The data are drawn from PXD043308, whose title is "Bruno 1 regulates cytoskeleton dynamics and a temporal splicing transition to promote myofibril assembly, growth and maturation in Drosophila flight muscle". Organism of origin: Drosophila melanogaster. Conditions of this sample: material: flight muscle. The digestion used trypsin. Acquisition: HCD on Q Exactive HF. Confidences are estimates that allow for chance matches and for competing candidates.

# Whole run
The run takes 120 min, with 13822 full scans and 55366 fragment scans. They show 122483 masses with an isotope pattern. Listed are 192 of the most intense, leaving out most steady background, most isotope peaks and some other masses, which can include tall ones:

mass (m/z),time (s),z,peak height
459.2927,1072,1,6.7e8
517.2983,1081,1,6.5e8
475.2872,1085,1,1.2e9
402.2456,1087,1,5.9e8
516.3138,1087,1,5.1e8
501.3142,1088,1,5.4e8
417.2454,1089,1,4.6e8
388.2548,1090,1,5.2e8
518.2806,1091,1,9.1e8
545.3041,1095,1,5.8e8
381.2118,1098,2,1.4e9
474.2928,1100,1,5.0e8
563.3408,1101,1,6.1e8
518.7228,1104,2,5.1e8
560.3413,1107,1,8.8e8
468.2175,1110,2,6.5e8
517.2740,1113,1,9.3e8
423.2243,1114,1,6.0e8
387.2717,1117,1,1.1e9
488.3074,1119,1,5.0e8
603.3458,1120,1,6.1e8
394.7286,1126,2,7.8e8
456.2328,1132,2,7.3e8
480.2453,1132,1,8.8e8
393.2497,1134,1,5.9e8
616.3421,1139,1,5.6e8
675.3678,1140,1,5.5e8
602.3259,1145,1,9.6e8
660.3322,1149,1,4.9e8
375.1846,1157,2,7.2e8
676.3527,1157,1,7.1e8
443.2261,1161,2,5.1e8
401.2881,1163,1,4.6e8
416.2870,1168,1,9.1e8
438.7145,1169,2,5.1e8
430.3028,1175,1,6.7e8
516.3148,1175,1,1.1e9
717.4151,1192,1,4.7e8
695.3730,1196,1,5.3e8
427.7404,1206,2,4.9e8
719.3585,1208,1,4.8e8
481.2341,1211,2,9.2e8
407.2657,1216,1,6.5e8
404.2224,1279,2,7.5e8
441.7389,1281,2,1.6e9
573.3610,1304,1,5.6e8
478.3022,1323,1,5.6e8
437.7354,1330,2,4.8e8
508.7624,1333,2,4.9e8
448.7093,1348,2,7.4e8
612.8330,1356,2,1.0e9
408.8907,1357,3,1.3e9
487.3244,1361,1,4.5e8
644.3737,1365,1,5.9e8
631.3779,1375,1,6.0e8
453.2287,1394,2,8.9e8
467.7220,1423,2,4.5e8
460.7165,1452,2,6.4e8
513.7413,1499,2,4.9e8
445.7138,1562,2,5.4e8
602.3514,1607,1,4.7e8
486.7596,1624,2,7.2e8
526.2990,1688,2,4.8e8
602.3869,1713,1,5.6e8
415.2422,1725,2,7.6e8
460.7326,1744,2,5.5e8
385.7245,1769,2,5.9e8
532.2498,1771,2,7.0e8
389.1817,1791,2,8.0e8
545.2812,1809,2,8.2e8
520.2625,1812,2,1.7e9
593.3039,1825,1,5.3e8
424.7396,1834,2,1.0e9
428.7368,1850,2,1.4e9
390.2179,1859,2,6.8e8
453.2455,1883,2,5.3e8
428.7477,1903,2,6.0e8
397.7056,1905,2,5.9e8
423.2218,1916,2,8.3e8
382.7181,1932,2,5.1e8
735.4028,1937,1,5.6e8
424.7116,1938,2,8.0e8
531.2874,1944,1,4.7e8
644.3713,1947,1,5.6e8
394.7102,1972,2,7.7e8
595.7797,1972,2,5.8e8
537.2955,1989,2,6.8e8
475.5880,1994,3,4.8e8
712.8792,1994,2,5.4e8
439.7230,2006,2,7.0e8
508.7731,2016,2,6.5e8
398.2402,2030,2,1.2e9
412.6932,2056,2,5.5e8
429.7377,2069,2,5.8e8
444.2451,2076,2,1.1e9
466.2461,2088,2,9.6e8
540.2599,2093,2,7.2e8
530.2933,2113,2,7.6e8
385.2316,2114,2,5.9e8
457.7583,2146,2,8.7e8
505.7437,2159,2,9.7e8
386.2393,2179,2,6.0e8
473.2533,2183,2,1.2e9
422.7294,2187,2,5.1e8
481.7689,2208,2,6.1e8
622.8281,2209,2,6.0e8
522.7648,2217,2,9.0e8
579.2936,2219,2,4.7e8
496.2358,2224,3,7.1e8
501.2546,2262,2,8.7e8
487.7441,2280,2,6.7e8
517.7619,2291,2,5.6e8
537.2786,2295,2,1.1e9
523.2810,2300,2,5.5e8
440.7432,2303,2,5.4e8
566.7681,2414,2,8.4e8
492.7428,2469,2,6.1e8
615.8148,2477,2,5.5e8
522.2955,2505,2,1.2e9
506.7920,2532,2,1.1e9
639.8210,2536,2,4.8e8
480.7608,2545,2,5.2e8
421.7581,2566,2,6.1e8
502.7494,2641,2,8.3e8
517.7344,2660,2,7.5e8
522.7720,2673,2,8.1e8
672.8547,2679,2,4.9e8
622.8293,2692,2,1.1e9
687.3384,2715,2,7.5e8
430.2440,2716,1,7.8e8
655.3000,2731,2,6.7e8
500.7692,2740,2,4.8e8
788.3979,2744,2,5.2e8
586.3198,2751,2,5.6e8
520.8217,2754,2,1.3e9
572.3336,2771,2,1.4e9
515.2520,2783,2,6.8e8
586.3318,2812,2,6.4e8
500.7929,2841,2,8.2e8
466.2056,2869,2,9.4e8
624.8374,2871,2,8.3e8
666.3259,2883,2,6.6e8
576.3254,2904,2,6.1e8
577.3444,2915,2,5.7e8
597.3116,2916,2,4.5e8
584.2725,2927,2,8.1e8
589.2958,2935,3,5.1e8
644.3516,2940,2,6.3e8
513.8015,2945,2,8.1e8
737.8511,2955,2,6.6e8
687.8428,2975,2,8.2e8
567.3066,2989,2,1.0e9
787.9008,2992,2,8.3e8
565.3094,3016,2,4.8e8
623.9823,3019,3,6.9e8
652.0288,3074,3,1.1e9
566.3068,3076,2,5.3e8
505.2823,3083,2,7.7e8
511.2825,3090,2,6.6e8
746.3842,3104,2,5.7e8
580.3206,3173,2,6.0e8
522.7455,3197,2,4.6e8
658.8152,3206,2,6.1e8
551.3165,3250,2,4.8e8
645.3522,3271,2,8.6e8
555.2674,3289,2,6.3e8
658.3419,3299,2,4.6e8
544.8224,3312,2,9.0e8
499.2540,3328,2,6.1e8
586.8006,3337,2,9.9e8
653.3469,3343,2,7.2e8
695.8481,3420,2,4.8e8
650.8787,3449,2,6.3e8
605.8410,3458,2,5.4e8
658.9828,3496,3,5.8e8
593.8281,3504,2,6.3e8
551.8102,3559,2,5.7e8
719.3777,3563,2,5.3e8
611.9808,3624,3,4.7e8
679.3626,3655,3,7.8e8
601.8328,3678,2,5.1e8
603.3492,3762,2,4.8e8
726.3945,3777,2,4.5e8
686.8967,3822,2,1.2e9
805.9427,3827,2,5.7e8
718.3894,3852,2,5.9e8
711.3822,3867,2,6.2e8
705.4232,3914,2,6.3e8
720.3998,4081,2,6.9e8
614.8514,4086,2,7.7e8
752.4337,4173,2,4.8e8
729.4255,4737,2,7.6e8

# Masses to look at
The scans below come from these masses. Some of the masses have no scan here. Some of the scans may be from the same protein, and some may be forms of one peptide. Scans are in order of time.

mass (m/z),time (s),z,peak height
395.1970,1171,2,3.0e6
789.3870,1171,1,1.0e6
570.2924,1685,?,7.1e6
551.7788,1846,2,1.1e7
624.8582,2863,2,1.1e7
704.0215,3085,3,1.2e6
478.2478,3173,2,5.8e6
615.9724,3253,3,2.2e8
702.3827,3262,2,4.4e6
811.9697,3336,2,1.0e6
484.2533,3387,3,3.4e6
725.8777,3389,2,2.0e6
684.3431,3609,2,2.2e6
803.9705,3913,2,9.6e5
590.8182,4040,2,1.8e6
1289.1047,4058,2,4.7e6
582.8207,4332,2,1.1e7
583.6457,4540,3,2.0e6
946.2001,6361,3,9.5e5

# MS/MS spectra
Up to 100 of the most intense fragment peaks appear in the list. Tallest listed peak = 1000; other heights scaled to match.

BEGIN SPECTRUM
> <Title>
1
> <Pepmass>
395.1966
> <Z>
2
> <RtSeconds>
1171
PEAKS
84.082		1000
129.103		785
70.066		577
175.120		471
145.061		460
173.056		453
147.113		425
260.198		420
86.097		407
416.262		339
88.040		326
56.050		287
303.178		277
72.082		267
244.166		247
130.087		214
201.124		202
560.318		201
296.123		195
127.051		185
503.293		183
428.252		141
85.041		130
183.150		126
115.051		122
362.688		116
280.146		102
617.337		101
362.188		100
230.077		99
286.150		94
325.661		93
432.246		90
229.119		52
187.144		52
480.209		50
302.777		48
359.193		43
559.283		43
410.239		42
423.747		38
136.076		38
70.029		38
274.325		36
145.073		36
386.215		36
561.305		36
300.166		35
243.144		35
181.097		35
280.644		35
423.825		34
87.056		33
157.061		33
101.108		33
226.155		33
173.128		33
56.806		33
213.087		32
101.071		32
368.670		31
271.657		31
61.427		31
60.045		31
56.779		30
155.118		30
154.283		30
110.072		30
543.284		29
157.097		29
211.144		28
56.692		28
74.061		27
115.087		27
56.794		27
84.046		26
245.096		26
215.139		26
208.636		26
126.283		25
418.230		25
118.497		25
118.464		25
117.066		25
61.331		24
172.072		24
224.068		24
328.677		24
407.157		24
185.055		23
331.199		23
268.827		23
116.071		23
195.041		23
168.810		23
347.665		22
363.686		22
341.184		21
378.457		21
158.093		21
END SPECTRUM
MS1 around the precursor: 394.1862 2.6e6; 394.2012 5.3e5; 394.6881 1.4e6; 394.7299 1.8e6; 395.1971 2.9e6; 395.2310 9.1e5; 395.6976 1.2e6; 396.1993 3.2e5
Peak annotations: y1 +R at 175.120 | y2 +Q at 303.178 | y3 +L at 416.262 | y4 +S at 503.293 | y5 +G at 560.318 | y6 +G at 617.337 | b2 +DG at 173.056 | b3 +G at 230.077 | y1-NH3 at 158.093 | y2-NH3 at 286.150 | y4-H2O^2 at 243.144 | y5-NH3 at 543.284 | y5-H2O^2 at 271.657 | y6-H2O^2 at 300.166 | y7-H2O^2 at 328.677 | a1 at 88.040 | a2 at 145.061 | int. GGG at 172.072 | imm S at 60.045 | imm Q-NH3 at 84.046 | imm L/I at 86.097 | imm Q at 101.071
Suggested sequence: DGGGSLQR
Est. probability: 0.99
Protein: Mitochondrial import inner membrane translocase subunit Tim21 (Dmel\CG7382, Q9VMR0)

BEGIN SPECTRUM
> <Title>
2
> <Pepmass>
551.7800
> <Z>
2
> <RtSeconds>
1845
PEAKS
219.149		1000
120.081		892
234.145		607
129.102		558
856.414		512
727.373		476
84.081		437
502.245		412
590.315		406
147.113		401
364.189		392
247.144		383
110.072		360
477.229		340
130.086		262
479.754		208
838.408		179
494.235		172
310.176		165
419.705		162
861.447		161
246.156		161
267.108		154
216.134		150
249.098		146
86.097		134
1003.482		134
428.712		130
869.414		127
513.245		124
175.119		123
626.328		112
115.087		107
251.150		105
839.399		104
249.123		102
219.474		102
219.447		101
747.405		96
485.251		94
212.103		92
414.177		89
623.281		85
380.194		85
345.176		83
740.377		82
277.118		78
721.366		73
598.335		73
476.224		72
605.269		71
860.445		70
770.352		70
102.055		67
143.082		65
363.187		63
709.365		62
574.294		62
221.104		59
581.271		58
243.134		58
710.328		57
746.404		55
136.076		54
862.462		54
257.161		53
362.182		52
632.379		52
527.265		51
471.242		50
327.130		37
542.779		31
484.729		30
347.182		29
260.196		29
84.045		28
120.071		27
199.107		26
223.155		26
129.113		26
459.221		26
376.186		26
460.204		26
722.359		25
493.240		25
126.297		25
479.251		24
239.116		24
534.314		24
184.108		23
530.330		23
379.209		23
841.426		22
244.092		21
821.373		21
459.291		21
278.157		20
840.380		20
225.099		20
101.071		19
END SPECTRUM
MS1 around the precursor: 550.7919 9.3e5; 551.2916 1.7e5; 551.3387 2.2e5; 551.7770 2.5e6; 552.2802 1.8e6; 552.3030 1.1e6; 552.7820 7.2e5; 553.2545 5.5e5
Peak annotations: y1 +K at 147.113 | y2 +S at 234.145 | y3 +E at 363.187 | y4 +N at 477.229 | y4^2 at 239.116 | y5 +L at 590.315 | y6 +H at 727.373 | y6^2 at 364.189 | y7 +E at 856.414 | y7^2 at 428.712 | y8 +F at 1003.482 | y8^2 at 502.245 | b2 +VF at 247.144 | b3 +E at 376.186 | b4 +H at 513.245 | b5 +L at 626.328 | b6 +N at 740.377 | b7 +E at 869.414 | y1-H2O at 129.102 | y1-NH3 at 130.086 | y2-H2O at 216.134 | y3-H2O at 345.176 | y4-H2O at 459.221 | y4-NH3 at 460.204 | y6-H2O at 709.365 | y7-H2O at 838.408 | y7-H2O^2 at 419.705 | y8-H2O^2 at 493.240 | b6-H2O at 722.359 | a2 at 219.149 | a4 at 485.251 | a5 at 598.335 | precursor-H2O^2 at 542.779 | int. HL-CO at 223.155 | int. NE at 244.092 | int. EH-H2O at 249.098 | int. FE-CO at 249.123 | int. HL at 251.150 | int. EH at 267.108 | int. FE at 277.118 | int. EHL-H2O at 362.182 | int. EHL at 380.194 | int. FEH at 414.177 | int. EHLN at 494.235 | imm E-H2O at 84.045 | imm K-NH3 at 84.081 | imm L/I at 86.097 | imm E at 102.055 | imm H at 110.072 | imm F at 120.081
Suggested sequence: VFEHLNESK
Est. probability: 0.99
Protein: GH07821p (mRpS22, Q9VAY9)

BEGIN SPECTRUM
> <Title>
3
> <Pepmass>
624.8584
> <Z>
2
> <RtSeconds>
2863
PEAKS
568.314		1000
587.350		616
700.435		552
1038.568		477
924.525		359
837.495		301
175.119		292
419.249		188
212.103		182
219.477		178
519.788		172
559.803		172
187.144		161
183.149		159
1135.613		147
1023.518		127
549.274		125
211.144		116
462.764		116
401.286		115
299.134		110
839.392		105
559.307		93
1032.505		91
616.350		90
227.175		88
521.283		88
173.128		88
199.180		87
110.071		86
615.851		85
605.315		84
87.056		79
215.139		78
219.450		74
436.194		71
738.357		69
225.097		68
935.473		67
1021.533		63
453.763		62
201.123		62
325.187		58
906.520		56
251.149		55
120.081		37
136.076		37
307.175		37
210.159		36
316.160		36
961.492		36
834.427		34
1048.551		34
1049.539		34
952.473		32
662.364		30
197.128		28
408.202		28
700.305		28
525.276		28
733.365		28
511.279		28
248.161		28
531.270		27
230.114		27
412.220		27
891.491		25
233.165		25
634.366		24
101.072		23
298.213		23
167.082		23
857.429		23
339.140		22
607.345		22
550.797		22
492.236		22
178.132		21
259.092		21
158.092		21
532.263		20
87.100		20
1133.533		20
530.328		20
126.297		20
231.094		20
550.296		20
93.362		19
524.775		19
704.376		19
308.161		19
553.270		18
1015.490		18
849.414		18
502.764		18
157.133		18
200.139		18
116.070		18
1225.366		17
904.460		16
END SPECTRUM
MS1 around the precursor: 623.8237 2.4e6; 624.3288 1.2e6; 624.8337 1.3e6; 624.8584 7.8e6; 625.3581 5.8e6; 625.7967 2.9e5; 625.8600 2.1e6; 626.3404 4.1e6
Peak annotations: y1 +R at 175.119 | y3 +LL at 401.286 | y4 +E at 530.328 | y5 +G at 587.350 | y6 +L at 700.435 | y7 +H at 837.495 | y7^2 at 419.249 | y8 +S at 924.525 | y8^2 at 462.764 | y9 +N at 1038.568 | y9^2 at 519.788 | y10 +P at 1135.613 | y10^2 at 568.314 | b2 +LP at 211.144 | b3 +N at 325.187 | b4 +S at 412.220 | b5 +H at 549.274 | b6 +L at 662.364 | y1-NH3 at 158.092 | y8-H2O at 906.520 | y8-H2O^2 at 453.763 | y9-NH3 at 1021.533 | y9-NH3^2 at 511.279 | y10-H2O^2 at 559.307 | y10-NH3^2 at 559.803 | b3-H2O at 307.175 | b3-NH3 at 308.161 | b5-H2O at 531.270 | a2 at 183.149 | a5 at 521.283 | a6 at 634.366 | precursor-H2O^2 at 615.851 | precursor-NH3^2 at 616.350 | int. LL-CO at 199.180 | int. PN at 212.103 | int. SH at 225.097 | int. LL at 227.175 | int. HL at 251.149 | int. PNS at 299.134 | int. NSH at 339.140 | int. PNSH at 436.194 | imm N at 87.056 | imm H at 110.071
Suggested sequence: LPNSHLGELLR
Est. probability: 0.99
Protein: OCIA domain-containing protein 1 (asrij, Q9W1X9)

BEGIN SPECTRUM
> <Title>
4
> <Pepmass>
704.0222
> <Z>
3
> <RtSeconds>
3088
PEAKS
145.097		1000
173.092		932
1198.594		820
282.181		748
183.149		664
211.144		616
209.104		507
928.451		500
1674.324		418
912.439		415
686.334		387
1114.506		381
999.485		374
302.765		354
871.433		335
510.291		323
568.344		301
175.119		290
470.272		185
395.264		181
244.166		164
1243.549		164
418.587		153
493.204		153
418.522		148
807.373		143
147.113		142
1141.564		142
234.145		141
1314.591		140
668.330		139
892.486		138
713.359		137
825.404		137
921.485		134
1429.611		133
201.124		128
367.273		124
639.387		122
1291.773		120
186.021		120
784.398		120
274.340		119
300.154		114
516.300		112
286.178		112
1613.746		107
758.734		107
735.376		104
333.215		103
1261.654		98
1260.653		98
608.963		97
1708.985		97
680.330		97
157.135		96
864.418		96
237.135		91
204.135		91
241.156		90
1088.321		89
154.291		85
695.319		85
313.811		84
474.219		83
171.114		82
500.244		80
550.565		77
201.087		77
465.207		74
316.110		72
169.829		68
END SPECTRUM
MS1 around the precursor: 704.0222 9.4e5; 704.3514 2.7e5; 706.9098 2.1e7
Peak annotations: y1 +K at 147.113 | y2 +S at 234.145 | y3 +V at 333.215 | y4 +H at 470.272 | y6 +NE at 713.359 | y7 +A at 784.398 | y8 +S at 871.433 | y9 +G at 928.451 | y10 +A at 999.485 | y10^2 at 500.244 | y11 +D at 1114.506 | y12 +E at 1243.549 | y13 +A at 1314.591 | y14 +D at 1429.611 | y16 +AI at 1613.746 | y16^2 at 807.373 | y18^2 +PL at 912.439 | b2 +TA at 173.092 | b3 +L at 286.178 | a2 at 145.097 | int. ALP at 282.181 | int. AID at 300.154 | int. ALPL at 395.264 | int. PLAID at 510.291
Suggested sequence: TALPLAIDAEDAGSANEHVSK picked at isotope +1
Est. probability: 0.99
Protein: Rh50, isoform D (Rh50, A0A6M3Q9I2)

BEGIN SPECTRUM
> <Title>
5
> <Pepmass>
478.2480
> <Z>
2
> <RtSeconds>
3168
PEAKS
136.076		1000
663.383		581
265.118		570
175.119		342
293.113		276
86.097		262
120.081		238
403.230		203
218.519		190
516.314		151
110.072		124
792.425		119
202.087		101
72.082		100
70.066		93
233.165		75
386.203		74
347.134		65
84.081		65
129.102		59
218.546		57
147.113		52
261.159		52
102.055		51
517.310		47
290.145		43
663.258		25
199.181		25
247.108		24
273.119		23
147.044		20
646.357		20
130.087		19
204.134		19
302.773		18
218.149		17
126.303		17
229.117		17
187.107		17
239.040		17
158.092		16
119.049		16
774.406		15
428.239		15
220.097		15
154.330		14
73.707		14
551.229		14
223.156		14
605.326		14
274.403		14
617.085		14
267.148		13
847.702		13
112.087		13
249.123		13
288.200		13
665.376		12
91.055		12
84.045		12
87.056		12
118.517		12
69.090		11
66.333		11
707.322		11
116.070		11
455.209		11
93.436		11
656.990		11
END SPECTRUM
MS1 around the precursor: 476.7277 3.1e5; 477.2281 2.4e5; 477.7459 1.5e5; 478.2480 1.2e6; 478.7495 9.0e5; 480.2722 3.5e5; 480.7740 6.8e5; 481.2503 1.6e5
Peak annotations: y1 +R at 175.119 | y2 +D at 290.145 | y3 +L at 403.230 | y4 +I at 516.314 | y5 +F at 663.383 | y6 +E at 792.425 | b2 +YE at 293.113 | y1-NH3 at 158.092 | y2-NH3 at 273.119 | y3-NH3 at 386.203 | y5-NH3 at 646.357 | a2 at 265.118 | int. LD at 229.117 | int. FI-CO at 233.165 | int. FI at 261.159 | imm E-H2O at 84.045 | imm L/I at 86.097 | imm E at 102.055 | imm R-NH3 at 112.087 | imm F at 120.081 | imm Y at 136.076
Suggested sequence: YEFILDR
Est. probability: 0.99
Protein: GH07821p (mRpS22, Q9VAY9)

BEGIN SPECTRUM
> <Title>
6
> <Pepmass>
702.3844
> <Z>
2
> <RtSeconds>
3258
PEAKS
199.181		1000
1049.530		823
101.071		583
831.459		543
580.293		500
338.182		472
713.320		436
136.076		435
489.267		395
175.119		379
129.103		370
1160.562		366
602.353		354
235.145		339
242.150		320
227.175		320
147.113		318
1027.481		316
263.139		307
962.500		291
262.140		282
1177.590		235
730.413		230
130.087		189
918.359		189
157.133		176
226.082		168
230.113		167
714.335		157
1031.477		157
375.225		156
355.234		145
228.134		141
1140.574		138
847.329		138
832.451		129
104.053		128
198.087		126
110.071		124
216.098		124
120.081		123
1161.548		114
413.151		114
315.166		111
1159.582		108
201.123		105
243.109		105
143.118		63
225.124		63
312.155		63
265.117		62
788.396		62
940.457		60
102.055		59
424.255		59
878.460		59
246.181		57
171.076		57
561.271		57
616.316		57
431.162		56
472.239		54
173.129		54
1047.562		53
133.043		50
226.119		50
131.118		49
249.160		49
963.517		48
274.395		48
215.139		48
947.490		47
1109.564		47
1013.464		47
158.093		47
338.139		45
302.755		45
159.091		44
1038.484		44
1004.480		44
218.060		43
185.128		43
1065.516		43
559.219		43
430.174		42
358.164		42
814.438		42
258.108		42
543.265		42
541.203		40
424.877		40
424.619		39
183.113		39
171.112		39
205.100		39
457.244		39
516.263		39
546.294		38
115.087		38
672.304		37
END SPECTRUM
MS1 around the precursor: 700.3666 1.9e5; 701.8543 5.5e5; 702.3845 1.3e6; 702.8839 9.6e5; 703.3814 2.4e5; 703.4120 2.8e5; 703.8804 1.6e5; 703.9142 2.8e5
Peak annotations: y1 +K at 147.113 | y2 +D at 262.140 | y3 +L at 375.225 | y4 +N at 489.267 | y5 +L at 602.353 | y6 +Q at 730.413 | y7 +T at 831.459 | y8 +M at 962.500 | y9 +S at 1049.530 | y10 +Q at 1177.590 | b2 +LL at 227.175 | b3 +Q at 355.234 | y1-H2O at 129.103 | y1-NH3 at 130.087 | y4-NH3 at 472.239 | y7-NH3 at 814.438 | y9-H2O^2 at 516.263 | y10-H2O at 1159.582 | y10-NH3 at 1160.562 | y10-H2O^2 at 580.293 | b4-H2O at 424.255 | a2 at 199.181 | int. QS-H2O at 198.087 | int. QS at 216.098 | int. LN at 228.134 | int. TQ at 230.113 | int. LQ at 242.150 | int. TQLN at 457.244 | imm Q at 101.071 | imm M at 104.053
Suggested sequence: LLQSMTQLNLDK
Est. probability: 0.99
Protein: GH07821p (mRpS22, Q9VAY9)

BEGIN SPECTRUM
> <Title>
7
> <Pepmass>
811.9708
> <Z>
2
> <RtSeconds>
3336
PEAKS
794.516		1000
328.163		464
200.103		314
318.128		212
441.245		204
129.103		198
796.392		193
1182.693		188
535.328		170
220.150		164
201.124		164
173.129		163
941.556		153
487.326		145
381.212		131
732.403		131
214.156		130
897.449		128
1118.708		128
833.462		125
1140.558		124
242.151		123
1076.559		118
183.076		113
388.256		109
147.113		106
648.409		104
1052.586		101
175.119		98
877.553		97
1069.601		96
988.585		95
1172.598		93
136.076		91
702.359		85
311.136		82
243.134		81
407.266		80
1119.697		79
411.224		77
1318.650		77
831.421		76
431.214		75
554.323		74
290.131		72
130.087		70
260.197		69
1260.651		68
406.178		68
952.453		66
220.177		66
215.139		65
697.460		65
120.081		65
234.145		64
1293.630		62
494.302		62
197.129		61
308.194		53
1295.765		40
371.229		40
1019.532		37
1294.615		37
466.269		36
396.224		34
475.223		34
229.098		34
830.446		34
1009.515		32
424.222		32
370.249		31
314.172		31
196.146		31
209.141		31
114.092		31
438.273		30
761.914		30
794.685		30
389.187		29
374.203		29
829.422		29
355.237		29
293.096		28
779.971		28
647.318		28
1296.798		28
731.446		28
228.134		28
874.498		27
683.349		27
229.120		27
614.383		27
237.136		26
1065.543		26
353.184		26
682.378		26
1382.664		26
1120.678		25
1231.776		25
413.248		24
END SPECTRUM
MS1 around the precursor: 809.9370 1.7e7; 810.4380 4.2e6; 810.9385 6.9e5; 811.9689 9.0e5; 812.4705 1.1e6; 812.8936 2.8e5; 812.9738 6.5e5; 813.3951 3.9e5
Peak annotations: y1 +K at 147.113 | y2 +I at 260.197 | y3 +Q at 388.256 | y4 +V at 487.326 | y6 +PI at 697.460 | y7 +P at 794.516 | y8 +M(ox) at 941.556 | y9 +Q at 1069.601 | y10 +L at 1182.693 | y11 +I at 1295.765 | b2 +AQ at 200.103 | b3 +Q at 328.163 | b4 +I at 441.245 | b5 +L at 554.323 | b6 +Q at 682.378 | b7 +M(ox) at 829.422 | y1-H2O at 129.103 | y1-NH3 at 130.087 | y3-NH3 at 371.229 | y8-CH4SO at 877.553 | y9-NH3 at 1052.586 | y11-CH4SO at 1231.776 | b2-NH3 at 183.076 | b3-NH3 at 311.136 | b4-NH3 at 424.222 | precursor-CH4SO^2 at 779.971 | int. QIL at 355.237 | int. LQM(ox) at 389.187 | int. PPIV at 407.266 | int. PIVQ at 438.273 | int. PPIVQ at 535.328 | int. PPIVQI at 648.409
Suggested sequence: AQQILQM(ox)PPIVQIK
Est. probability: 0.99
Protein: GH07821p (mRpS22, Q9VAY9)

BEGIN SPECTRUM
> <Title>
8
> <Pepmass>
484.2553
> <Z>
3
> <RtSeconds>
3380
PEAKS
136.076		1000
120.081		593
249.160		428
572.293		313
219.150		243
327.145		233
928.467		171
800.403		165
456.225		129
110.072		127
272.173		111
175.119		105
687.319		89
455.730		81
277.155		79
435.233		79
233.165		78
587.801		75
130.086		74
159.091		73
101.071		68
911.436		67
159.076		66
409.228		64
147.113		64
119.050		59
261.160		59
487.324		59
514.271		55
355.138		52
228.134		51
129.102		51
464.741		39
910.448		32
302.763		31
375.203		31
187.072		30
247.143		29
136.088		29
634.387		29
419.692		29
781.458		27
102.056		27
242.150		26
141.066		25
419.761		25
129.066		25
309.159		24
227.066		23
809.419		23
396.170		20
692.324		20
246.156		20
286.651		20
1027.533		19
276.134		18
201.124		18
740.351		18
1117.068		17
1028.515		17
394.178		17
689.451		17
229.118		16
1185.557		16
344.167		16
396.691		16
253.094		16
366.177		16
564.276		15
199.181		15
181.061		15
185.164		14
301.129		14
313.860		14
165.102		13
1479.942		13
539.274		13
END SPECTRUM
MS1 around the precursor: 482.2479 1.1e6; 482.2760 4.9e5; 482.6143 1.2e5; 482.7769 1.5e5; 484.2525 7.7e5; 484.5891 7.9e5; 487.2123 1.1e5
Peak annotations: y1 +R at 175.119 | y2 +P at 272.173 | y3 +Y at 435.233 | y4 +H at 572.293 | y4^2 at 286.651 | y5 +D at 687.319 | y5^2 at 344.167 | y6 +L at 800.403 | y7 +Q at 928.467 | y7^2 at 464.741 | y8 +V at 1027.533 | y8^2 at 514.271 | y9^2 +F at 587.801 | b2 +YL at 277.155 | y7-H2O at 910.448 | y7-NH3 at 911.436 | y7-H2O^2 at 455.730 | y7-NH3^2 at 456.225 | a2 at 249.160 | int. LD-CO at 201.124 | int. FV-CO at 219.150 | int. VQ at 228.134 | int. LD at 229.118 | int. LF-CO at 233.165 | int. QL at 242.150 | int. FV at 247.143 | int. DH at 253.094 | int. LF at 261.160 | int. HY at 301.129 | int. LDH at 366.177 | int. FVQ at 375.203 | imm Q at 101.071 | imm H at 110.072 | imm F at 120.081 | imm Y at 136.076
Suggested sequence: YLFVQLDHYPR
Est. probability: 0.99
Protein: Mitochondrial import inner membrane translocase subunit Tim21 (Dmel\CG7382, Q9VMR0)

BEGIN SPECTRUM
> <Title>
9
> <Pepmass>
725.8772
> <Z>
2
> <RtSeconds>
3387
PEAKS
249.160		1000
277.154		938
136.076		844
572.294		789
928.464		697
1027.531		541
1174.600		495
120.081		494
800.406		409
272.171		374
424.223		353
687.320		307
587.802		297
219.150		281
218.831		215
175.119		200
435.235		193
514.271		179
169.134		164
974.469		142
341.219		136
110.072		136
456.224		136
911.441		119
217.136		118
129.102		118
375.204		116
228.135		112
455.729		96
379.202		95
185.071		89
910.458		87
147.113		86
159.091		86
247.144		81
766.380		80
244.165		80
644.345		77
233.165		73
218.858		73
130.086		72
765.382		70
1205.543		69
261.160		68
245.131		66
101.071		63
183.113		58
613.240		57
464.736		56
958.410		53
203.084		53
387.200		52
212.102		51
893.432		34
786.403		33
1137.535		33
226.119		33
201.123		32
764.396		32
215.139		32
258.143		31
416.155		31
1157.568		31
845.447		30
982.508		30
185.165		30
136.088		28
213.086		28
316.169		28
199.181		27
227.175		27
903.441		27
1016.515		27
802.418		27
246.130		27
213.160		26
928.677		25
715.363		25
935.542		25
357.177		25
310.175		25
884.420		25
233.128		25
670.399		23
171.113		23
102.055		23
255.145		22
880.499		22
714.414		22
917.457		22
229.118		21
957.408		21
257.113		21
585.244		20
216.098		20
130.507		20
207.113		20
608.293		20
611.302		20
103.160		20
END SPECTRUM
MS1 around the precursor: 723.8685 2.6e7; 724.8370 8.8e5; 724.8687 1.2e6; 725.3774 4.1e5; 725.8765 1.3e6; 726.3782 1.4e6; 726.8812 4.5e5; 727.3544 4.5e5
Same neutral mass as scan 8, at another charge and at about the same time. The peaks in common include that scan's y4, y5, y6, y7, y7^2, y8, y8^2 and y9^2.
Peak annotations: y1 +R at 175.119 | y2 +P at 272.171 | y3 +Y at 435.235 | y4 +H at 572.294 | y5 +D at 687.320 | y6 +L at 800.406 | y7 +Q at 928.464 | y7^2 at 464.736 | y8 +V at 1027.531 | y8^2 at 514.271 | y9 +F at 1174.600 | y9^2 at 587.802 | y10^2 +L at 644.345 | b2 +YL at 277.154 | b3 +F at 424.223 | b8 at 1016.515 | y2-NH3 at 255.145 | y7-H2O at 910.458 | y7-NH3 at 911.441 | y7-H2O^2 at 455.729 | y7-NH3^2 at 456.224 | y9-NH3 at 1157.568 | a2 at 249.160 | int. LD-CO at 201.123 | int. FV-CO at 219.150 | int. VQ at 228.135 | int. LD at 229.118 | int. LF-CO at 233.165 | int. FV at 247.144 | int. LF at 261.160 | int. VQL at 341.219 | int. QLD at 357.177 | int. FVQ at 375.204 | int. DHY at 416.155 | imm Q at 101.071 | imm H at 110.072 | imm F at 120.081 | imm Y at 136.076
Suggested sequence: YLFVQLDHYPR
Est. probability: 0.99
Protein: Mitochondrial import inner membrane translocase subunit Tim21 (Dmel\CG7382, Q9VMR0)

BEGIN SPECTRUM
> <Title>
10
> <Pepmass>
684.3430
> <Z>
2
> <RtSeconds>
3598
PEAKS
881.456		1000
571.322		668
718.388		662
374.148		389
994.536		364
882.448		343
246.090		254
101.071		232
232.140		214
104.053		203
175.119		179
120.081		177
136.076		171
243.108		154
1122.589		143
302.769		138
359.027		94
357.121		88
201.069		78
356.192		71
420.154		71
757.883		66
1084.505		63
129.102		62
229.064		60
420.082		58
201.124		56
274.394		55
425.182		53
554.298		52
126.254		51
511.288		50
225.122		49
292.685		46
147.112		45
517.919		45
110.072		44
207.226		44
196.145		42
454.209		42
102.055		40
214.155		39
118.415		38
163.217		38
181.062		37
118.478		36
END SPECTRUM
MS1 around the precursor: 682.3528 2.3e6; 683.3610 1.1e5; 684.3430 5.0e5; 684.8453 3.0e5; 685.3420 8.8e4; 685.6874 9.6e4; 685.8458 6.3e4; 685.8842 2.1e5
Peak annotations: y1 +R at 175.119 | y2 +G at 232.140 | y5 +PLE at 571.322 | y6 +F at 718.388 | y7 +Y at 881.456 | y8 +L at 994.536 | y9 +Q at 1122.589 | b2 +MN at 246.090 | b3 +Q at 374.148 | y5-NH3 at 554.298 | b2-NH3 at 229.064 | b3-NH3 at 357.121 | int. NQ at 243.108 | int. NQL at 356.192 | imm Q at 101.071 | imm E at 102.055 | imm M at 104.053 | imm F at 120.081 | imm Y at 136.076
Suggested sequence: MNQLYFPLEGR
Est. probability: 0.99
Protein: GH07821p (mRpS22, Q9VAY9)

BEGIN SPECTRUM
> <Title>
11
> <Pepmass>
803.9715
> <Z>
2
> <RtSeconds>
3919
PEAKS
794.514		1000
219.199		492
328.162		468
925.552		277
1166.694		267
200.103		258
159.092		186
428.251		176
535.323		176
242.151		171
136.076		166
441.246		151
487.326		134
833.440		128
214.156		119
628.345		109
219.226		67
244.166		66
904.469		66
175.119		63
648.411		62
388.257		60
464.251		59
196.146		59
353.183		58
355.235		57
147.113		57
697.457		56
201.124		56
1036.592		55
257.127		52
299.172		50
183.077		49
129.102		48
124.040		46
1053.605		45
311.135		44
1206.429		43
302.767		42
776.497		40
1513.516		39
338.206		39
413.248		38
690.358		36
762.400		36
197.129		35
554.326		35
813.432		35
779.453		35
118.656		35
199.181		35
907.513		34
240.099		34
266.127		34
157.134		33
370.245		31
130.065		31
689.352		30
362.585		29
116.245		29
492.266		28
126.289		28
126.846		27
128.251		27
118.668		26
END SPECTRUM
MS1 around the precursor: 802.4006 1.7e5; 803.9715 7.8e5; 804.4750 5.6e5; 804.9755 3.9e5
Against scan 7, the neutral mass is about 16.00 Da lighter. Shared peaks include scan 7's b3, b4, b5, y1, y3, y4, y6 and y7. Moved by the same mass: scan 7's b7 to 813.432, y8 to 925.552, y9 to 1053.605, y10 to 1166.694.
Peak annotations: y1 +K at 147.113 | y3 +QI at 388.257 | y4 +V at 487.326 | y6 +PI at 697.457 | y7 +P at 794.514 | y8 +M at 925.552 | y9 +Q at 1053.605 | y10 +L at 1166.694 | b2 +AQ at 200.103 | b3 +Q at 328.162 | b4 +I at 441.246 | b5 +L at 554.326 | b7 +QM at 813.432 | y1-H2O at 129.102 | y3-H2O at 370.245 | y9-NH3 at 1036.592 | b2-NH3 at 183.077 | b3-NH3 at 311.135 | a4 at 413.248 | int. QI-CO at 214.156 | int. QI at 242.151 | int. QQ at 257.127 | int. QIL at 355.235 | int. PPIVQ at 535.323 | int. PPIVQI at 648.411
Suggested sequence: AQQILQMPPIVQIK
Est. probability: 0.99
Protein: GH07821p (mRpS22, Q9VAY9)

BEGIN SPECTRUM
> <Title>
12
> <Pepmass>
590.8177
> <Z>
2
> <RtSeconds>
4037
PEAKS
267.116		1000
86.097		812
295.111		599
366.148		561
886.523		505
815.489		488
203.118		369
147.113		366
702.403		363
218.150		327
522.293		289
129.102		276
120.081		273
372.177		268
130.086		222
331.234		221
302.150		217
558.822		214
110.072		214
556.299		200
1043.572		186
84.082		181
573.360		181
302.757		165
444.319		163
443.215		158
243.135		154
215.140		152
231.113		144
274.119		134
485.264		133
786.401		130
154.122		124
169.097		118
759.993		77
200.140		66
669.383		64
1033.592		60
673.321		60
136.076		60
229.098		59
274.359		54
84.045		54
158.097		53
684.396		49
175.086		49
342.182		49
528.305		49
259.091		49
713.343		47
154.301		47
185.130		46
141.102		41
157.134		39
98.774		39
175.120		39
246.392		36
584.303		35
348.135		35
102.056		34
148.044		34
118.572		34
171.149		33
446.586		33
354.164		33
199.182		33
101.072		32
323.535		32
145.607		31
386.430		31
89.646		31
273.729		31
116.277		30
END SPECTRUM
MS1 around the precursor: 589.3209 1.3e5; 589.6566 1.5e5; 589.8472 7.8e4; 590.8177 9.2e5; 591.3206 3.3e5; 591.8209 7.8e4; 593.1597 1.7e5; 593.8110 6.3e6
Peak annotations: y1 +K at 147.113 | y2 +A at 218.150 | y3 +L at 331.234 | y4 +L at 444.319 | y5 +E at 573.360 | y6 +E at 702.403 | y7 +L at 815.489 | y8 +A at 886.523 | y9 +F at 1033.592 | b2 +M(ox)F at 295.111 | b3 +A at 366.148 | y1-H2O at 129.102 | y1-NH3 at 130.086 | y2-H2O at 200.140 | y6-H2O at 684.396 | b2-CH4SO at 231.113 | b3-CH4SO at 302.150 | b3-H2O at 348.135 | b6-CH4SO at 673.321 | b7-CH4SO at 786.401 | a2 at 267.116 | precursor-CH4SO^2 at 558.822 | int. AL-CO at 157.134 | int. AL at 185.130 | int. LE-CO at 215.140 | int. LE at 243.135 | int. EE at 259.091 | int. LEE-H2O at 354.164 | int. LEE at 372.177 | int. ALEE at 443.215 | int. LEEL at 485.264 | imm E-H2O at 84.045 | imm K-NH3 at 84.082 | imm L/I at 86.097 | imm E at 102.056 | imm F at 120.081
Suggested sequence: M(ox)FALEELLAK
Est. probability: 0.99
Protein: GH07821p (mRpS22, Q9VAY9)

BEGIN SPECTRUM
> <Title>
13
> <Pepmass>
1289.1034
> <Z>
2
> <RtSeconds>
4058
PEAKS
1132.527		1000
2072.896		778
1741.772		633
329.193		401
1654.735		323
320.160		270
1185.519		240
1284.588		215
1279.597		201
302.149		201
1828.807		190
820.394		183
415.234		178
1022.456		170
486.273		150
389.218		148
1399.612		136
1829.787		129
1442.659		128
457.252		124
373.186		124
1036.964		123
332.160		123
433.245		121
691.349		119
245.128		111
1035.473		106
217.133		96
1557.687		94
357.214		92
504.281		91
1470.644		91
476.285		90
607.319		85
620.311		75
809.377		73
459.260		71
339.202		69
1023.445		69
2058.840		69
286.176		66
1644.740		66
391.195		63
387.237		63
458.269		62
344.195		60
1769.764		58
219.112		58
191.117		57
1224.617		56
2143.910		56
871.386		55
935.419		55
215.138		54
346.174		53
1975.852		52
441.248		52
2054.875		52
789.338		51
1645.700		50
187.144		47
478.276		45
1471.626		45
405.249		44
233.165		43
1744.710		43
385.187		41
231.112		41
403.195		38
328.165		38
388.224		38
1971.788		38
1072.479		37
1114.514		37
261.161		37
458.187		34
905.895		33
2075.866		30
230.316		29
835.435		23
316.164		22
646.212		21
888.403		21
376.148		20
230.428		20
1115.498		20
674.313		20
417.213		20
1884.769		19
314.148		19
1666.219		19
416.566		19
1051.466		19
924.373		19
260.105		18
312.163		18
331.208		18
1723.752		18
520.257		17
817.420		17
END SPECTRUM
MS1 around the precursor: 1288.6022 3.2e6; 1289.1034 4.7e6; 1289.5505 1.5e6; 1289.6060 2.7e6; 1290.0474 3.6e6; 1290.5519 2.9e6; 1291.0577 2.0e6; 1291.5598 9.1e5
Peak annotations: y3 +PGR at 329.193 | y4 +Q at 457.252 | y5 +Y at 620.311 | y6 +A at 691.349 | y7 +E at 820.394 | y8 +D at 935.419 | y9 +S at 1022.456 | y10 +Y at 1185.519 | y11 +V at 1284.588 | y12 +D at 1399.612 | y13 +A at 1470.644 | y14 +S at 1557.687 | y16 +PS at 1741.772 | y16^2 at 871.386 | y17 +S at 1828.807 | y18 +F at 1975.852 | y19 +P at 2072.896 | y19^2 at 1036.964 | y20^2 +A at 1072.479 | b2 +AF at 219.112 | b3 +T at 320.160 | b4 +L at 433.245 | b5 +A at 504.281 | b8 +PFS at 835.435 | y3-NH3 at 312.163 | y16-H2O at 1723.752 | y17-H2O^2 at 905.895 | b3-H2O at 302.149 | b4-H2O at 415.234 | b5-H2O at 486.273 | b8-H2O at 817.420 | a2 at 191.117 | a4 at 405.249 | a5 at 476.285 | precursor-H2O^2 at 1279.597 | int. TL-CO at 187.144 | int. TL at 215.138 | int. PF-CO at 217.133 | int. PF at 245.128 | int. TLA at 286.176 | int. PFS-H2O at 314.148 | int. APF at 316.164 | int. PFS at 332.160 | int. APFS at 403.195 | int. PSSAD at 458.187
Suggested sequence: AFTLAPFSPSSADVYSDEAYQPGR picked at isotope +1
Est. probability: 0.99
Protein: OCIA domain-containing protein 1 (asrij, Q9W1X9)

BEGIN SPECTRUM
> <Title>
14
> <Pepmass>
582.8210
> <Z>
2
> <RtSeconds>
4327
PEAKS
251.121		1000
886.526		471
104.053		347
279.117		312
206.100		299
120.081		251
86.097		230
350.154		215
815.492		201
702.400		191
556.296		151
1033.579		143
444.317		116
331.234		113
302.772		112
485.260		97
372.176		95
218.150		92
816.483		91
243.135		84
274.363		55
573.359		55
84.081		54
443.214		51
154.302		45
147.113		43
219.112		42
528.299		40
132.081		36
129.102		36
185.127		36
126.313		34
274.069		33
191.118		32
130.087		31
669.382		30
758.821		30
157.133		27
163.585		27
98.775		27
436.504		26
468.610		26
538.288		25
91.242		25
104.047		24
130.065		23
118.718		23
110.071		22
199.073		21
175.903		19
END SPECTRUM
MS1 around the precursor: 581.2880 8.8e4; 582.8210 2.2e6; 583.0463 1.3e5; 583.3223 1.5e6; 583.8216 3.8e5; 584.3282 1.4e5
Against scan 12, this peptide measures about 15.99 Da lighter. Recurring here: that scan's y2, y3, y4, y5, y6, y7, y8 and y9. Moved by the same mass: that scan's b2 to 279.117, b3 to 350.154.
Peak annotations: y1 +K at 147.113 | y2 +A at 218.150 | y3 +L at 331.234 | y4 +L at 444.317 | y5 +E at 573.359 | y6 +E at 702.400 | y7 +L at 815.492 | y8 +A at 886.526 | y9 +F at 1033.579 | b2 +MF at 279.117 | b3 +A at 350.154 | y1-H2O at 129.102 | y1-NH3 at 130.087 | a2 at 251.121 | int. AL-CO at 157.133 | int. AL at 185.127 | int. FA-CO at 191.118 | int. FA at 219.112 | int. LE at 243.135 | int. LEE at 372.176 | int. ALEE at 443.214 | int. LEEL at 485.260 | imm K-NH3 at 84.081 | imm L/I at 86.097 | imm M at 104.053 | imm F at 120.081
Suggested sequence: MFALEELLAK
Est. probability: 0.99
Protein: GH07821p (mRpS22, Q9VAY9)

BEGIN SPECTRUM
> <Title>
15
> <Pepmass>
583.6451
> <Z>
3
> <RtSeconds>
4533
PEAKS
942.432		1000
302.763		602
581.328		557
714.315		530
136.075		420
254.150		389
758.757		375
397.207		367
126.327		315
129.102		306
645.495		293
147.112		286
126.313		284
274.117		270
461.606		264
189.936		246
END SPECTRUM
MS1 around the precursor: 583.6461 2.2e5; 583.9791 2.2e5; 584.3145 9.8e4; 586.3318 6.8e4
Peak annotations: y1 +K at 147.112 | y3 +SY at 397.207 | y5 +AL at 581.328 | b6 at 714.315 | b8 +VE at 942.432 | y1-H2O at 129.102 | imm Y at 136.075
Suggested sequence: DYLHNAVELIALSYK
Est. probability: 0.90
Protein: GH07821p (mRpS22, Q9VAY9)

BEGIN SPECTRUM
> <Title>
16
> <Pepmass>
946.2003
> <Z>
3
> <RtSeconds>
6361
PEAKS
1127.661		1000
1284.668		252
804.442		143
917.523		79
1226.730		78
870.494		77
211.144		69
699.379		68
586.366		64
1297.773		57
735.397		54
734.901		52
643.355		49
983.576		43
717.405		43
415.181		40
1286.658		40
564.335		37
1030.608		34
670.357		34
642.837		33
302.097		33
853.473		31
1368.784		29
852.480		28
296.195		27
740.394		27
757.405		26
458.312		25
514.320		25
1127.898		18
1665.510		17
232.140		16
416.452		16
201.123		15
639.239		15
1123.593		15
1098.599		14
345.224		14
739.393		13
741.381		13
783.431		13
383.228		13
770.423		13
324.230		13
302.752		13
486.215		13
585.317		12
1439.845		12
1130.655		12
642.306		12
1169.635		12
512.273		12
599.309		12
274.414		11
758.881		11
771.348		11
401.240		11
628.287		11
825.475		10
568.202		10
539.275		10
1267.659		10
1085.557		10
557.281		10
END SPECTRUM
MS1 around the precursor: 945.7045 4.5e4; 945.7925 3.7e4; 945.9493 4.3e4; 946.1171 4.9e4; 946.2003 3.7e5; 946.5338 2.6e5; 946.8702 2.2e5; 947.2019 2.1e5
Peak annotations: y2 +GR at 232.140 | y3 +L at 345.224 | y4 +L at 458.312 | y6 +GA at 586.366 | y7 +M at 717.405 | y8 +S at 804.442 | y9 +I at 917.523 | y10 +L at 1030.608 | y11 +P at 1127.661 | y11^2 at 564.335 | y12 +V at 1226.730 | y13 +A at 1297.773 | y14 +A at 1368.784 | y15 +A at 1439.845 | b2 +IS at 201.123 | b4 +LS at 401.240 | b5 +L at 514.320 | b6 +E at 643.355 | b7 +N at 757.405 | b8 +I at 870.494 | b9 +I at 983.576 | b10 +D at 1098.599 | b11 +A at 1169.635 | b12 +D at 1284.668 | y17-H2O^2 at 825.475 | b3-H2O at 296.195 | b4-H2O at 383.228 | b7-H2O at 739.393 | b7-NH3 at 740.394 | b8-H2O at 852.480 | b8-NH3 at 853.473 | b12-NH3 at 1267.659 | int. PL at 211.144 | int. DAD at 302.097 | int. PLI at 324.230 | int. IDAD at 415.181
Suggested sequence: ISLSLENIIDADIAAAVPLISMGALLGR
Est. probability: 0.99
Protein: Rh50, isoform D (Rh50, A0A6M3Q9I2)

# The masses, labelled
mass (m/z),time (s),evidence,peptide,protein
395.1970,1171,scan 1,DGGGSLQR,Mitochondrial import inner membrane translocase subunit Tim21 (Q9VMR0)
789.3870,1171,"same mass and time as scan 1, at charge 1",DGGGSLQR,Mitochondrial import inner membrane translocase subunit Tim21 (Q9VMR0)
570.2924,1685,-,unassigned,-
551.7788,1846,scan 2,VFEHLNESK,mRpS22
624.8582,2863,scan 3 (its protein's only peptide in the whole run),LPNSHLGELLR,asrij (rests on one peptide)
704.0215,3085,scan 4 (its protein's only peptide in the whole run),TALPLAIDAEDAGSANEHVSK picked at isotope +1,Rh50 (rests on one peptide)
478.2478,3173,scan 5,YEFILDR,mRpS22
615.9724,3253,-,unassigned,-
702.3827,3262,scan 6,LLQSMTQLNLDK,mRpS22
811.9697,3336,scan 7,AQQILQM(ox)PPIVQIK,mRpS22
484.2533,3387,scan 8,YLFVQLDHYPR,Mitochondrial import inner membrane translocase subunit Tim21 (Q9VMR0)
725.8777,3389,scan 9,YLFVQLDHYPR,Mitochondrial import inner membrane translocase subunit Tim21 (Q9VMR0)
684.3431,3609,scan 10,MNQLYFPLEGR,mRpS22
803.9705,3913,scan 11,AQQILQMPPIVQIK,mRpS22
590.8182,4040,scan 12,M(ox)FALEELLAK,mRpS22
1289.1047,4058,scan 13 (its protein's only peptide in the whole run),AFTLAPFSPSSADVYSDEAYQPGR picked at isotope +1,asrij (rests on one peptide)
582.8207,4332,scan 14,MFALEELLAK,mRpS22
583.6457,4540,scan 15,DYLHNAVELIALSYK,mRpS22
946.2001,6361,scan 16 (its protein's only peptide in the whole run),ISLSLENIIDADIAAAVPLISMGALLGR,Rh50 (rests on one peptide)

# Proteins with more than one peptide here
- Scans 1, 8 and 9: 2 peptides of Mitochondrial import inner membrane translocase subunit Tim21 (Dmel\CG7382, Q9VMR0). These scans cover residues 44-51 and 190-200 of its 236 residues.
- Scans 2, 5, 6, 7, 10, 11, 12, 14 and 15: 7 peptides of GH07821p (mRpS22, Q9VAY9). These scans cover residues 51-62, 95-108, 165-175, 182-191, 198-204, 223-231 and 266-280 of its 393 residues.
- Scans 3 and 13: 2 peptides of OCIA domain-containing protein 1 (asrij, Q9W1X9). These scans cover residues 103-113 and 134-157 of its 257 residues.
- Scans 4 and 16: 2 peptides of Rh50, isoform D (Rh50, A0A6M3Q9I2). These scans cover residues 34-54 and 112-139 of its 501 residues.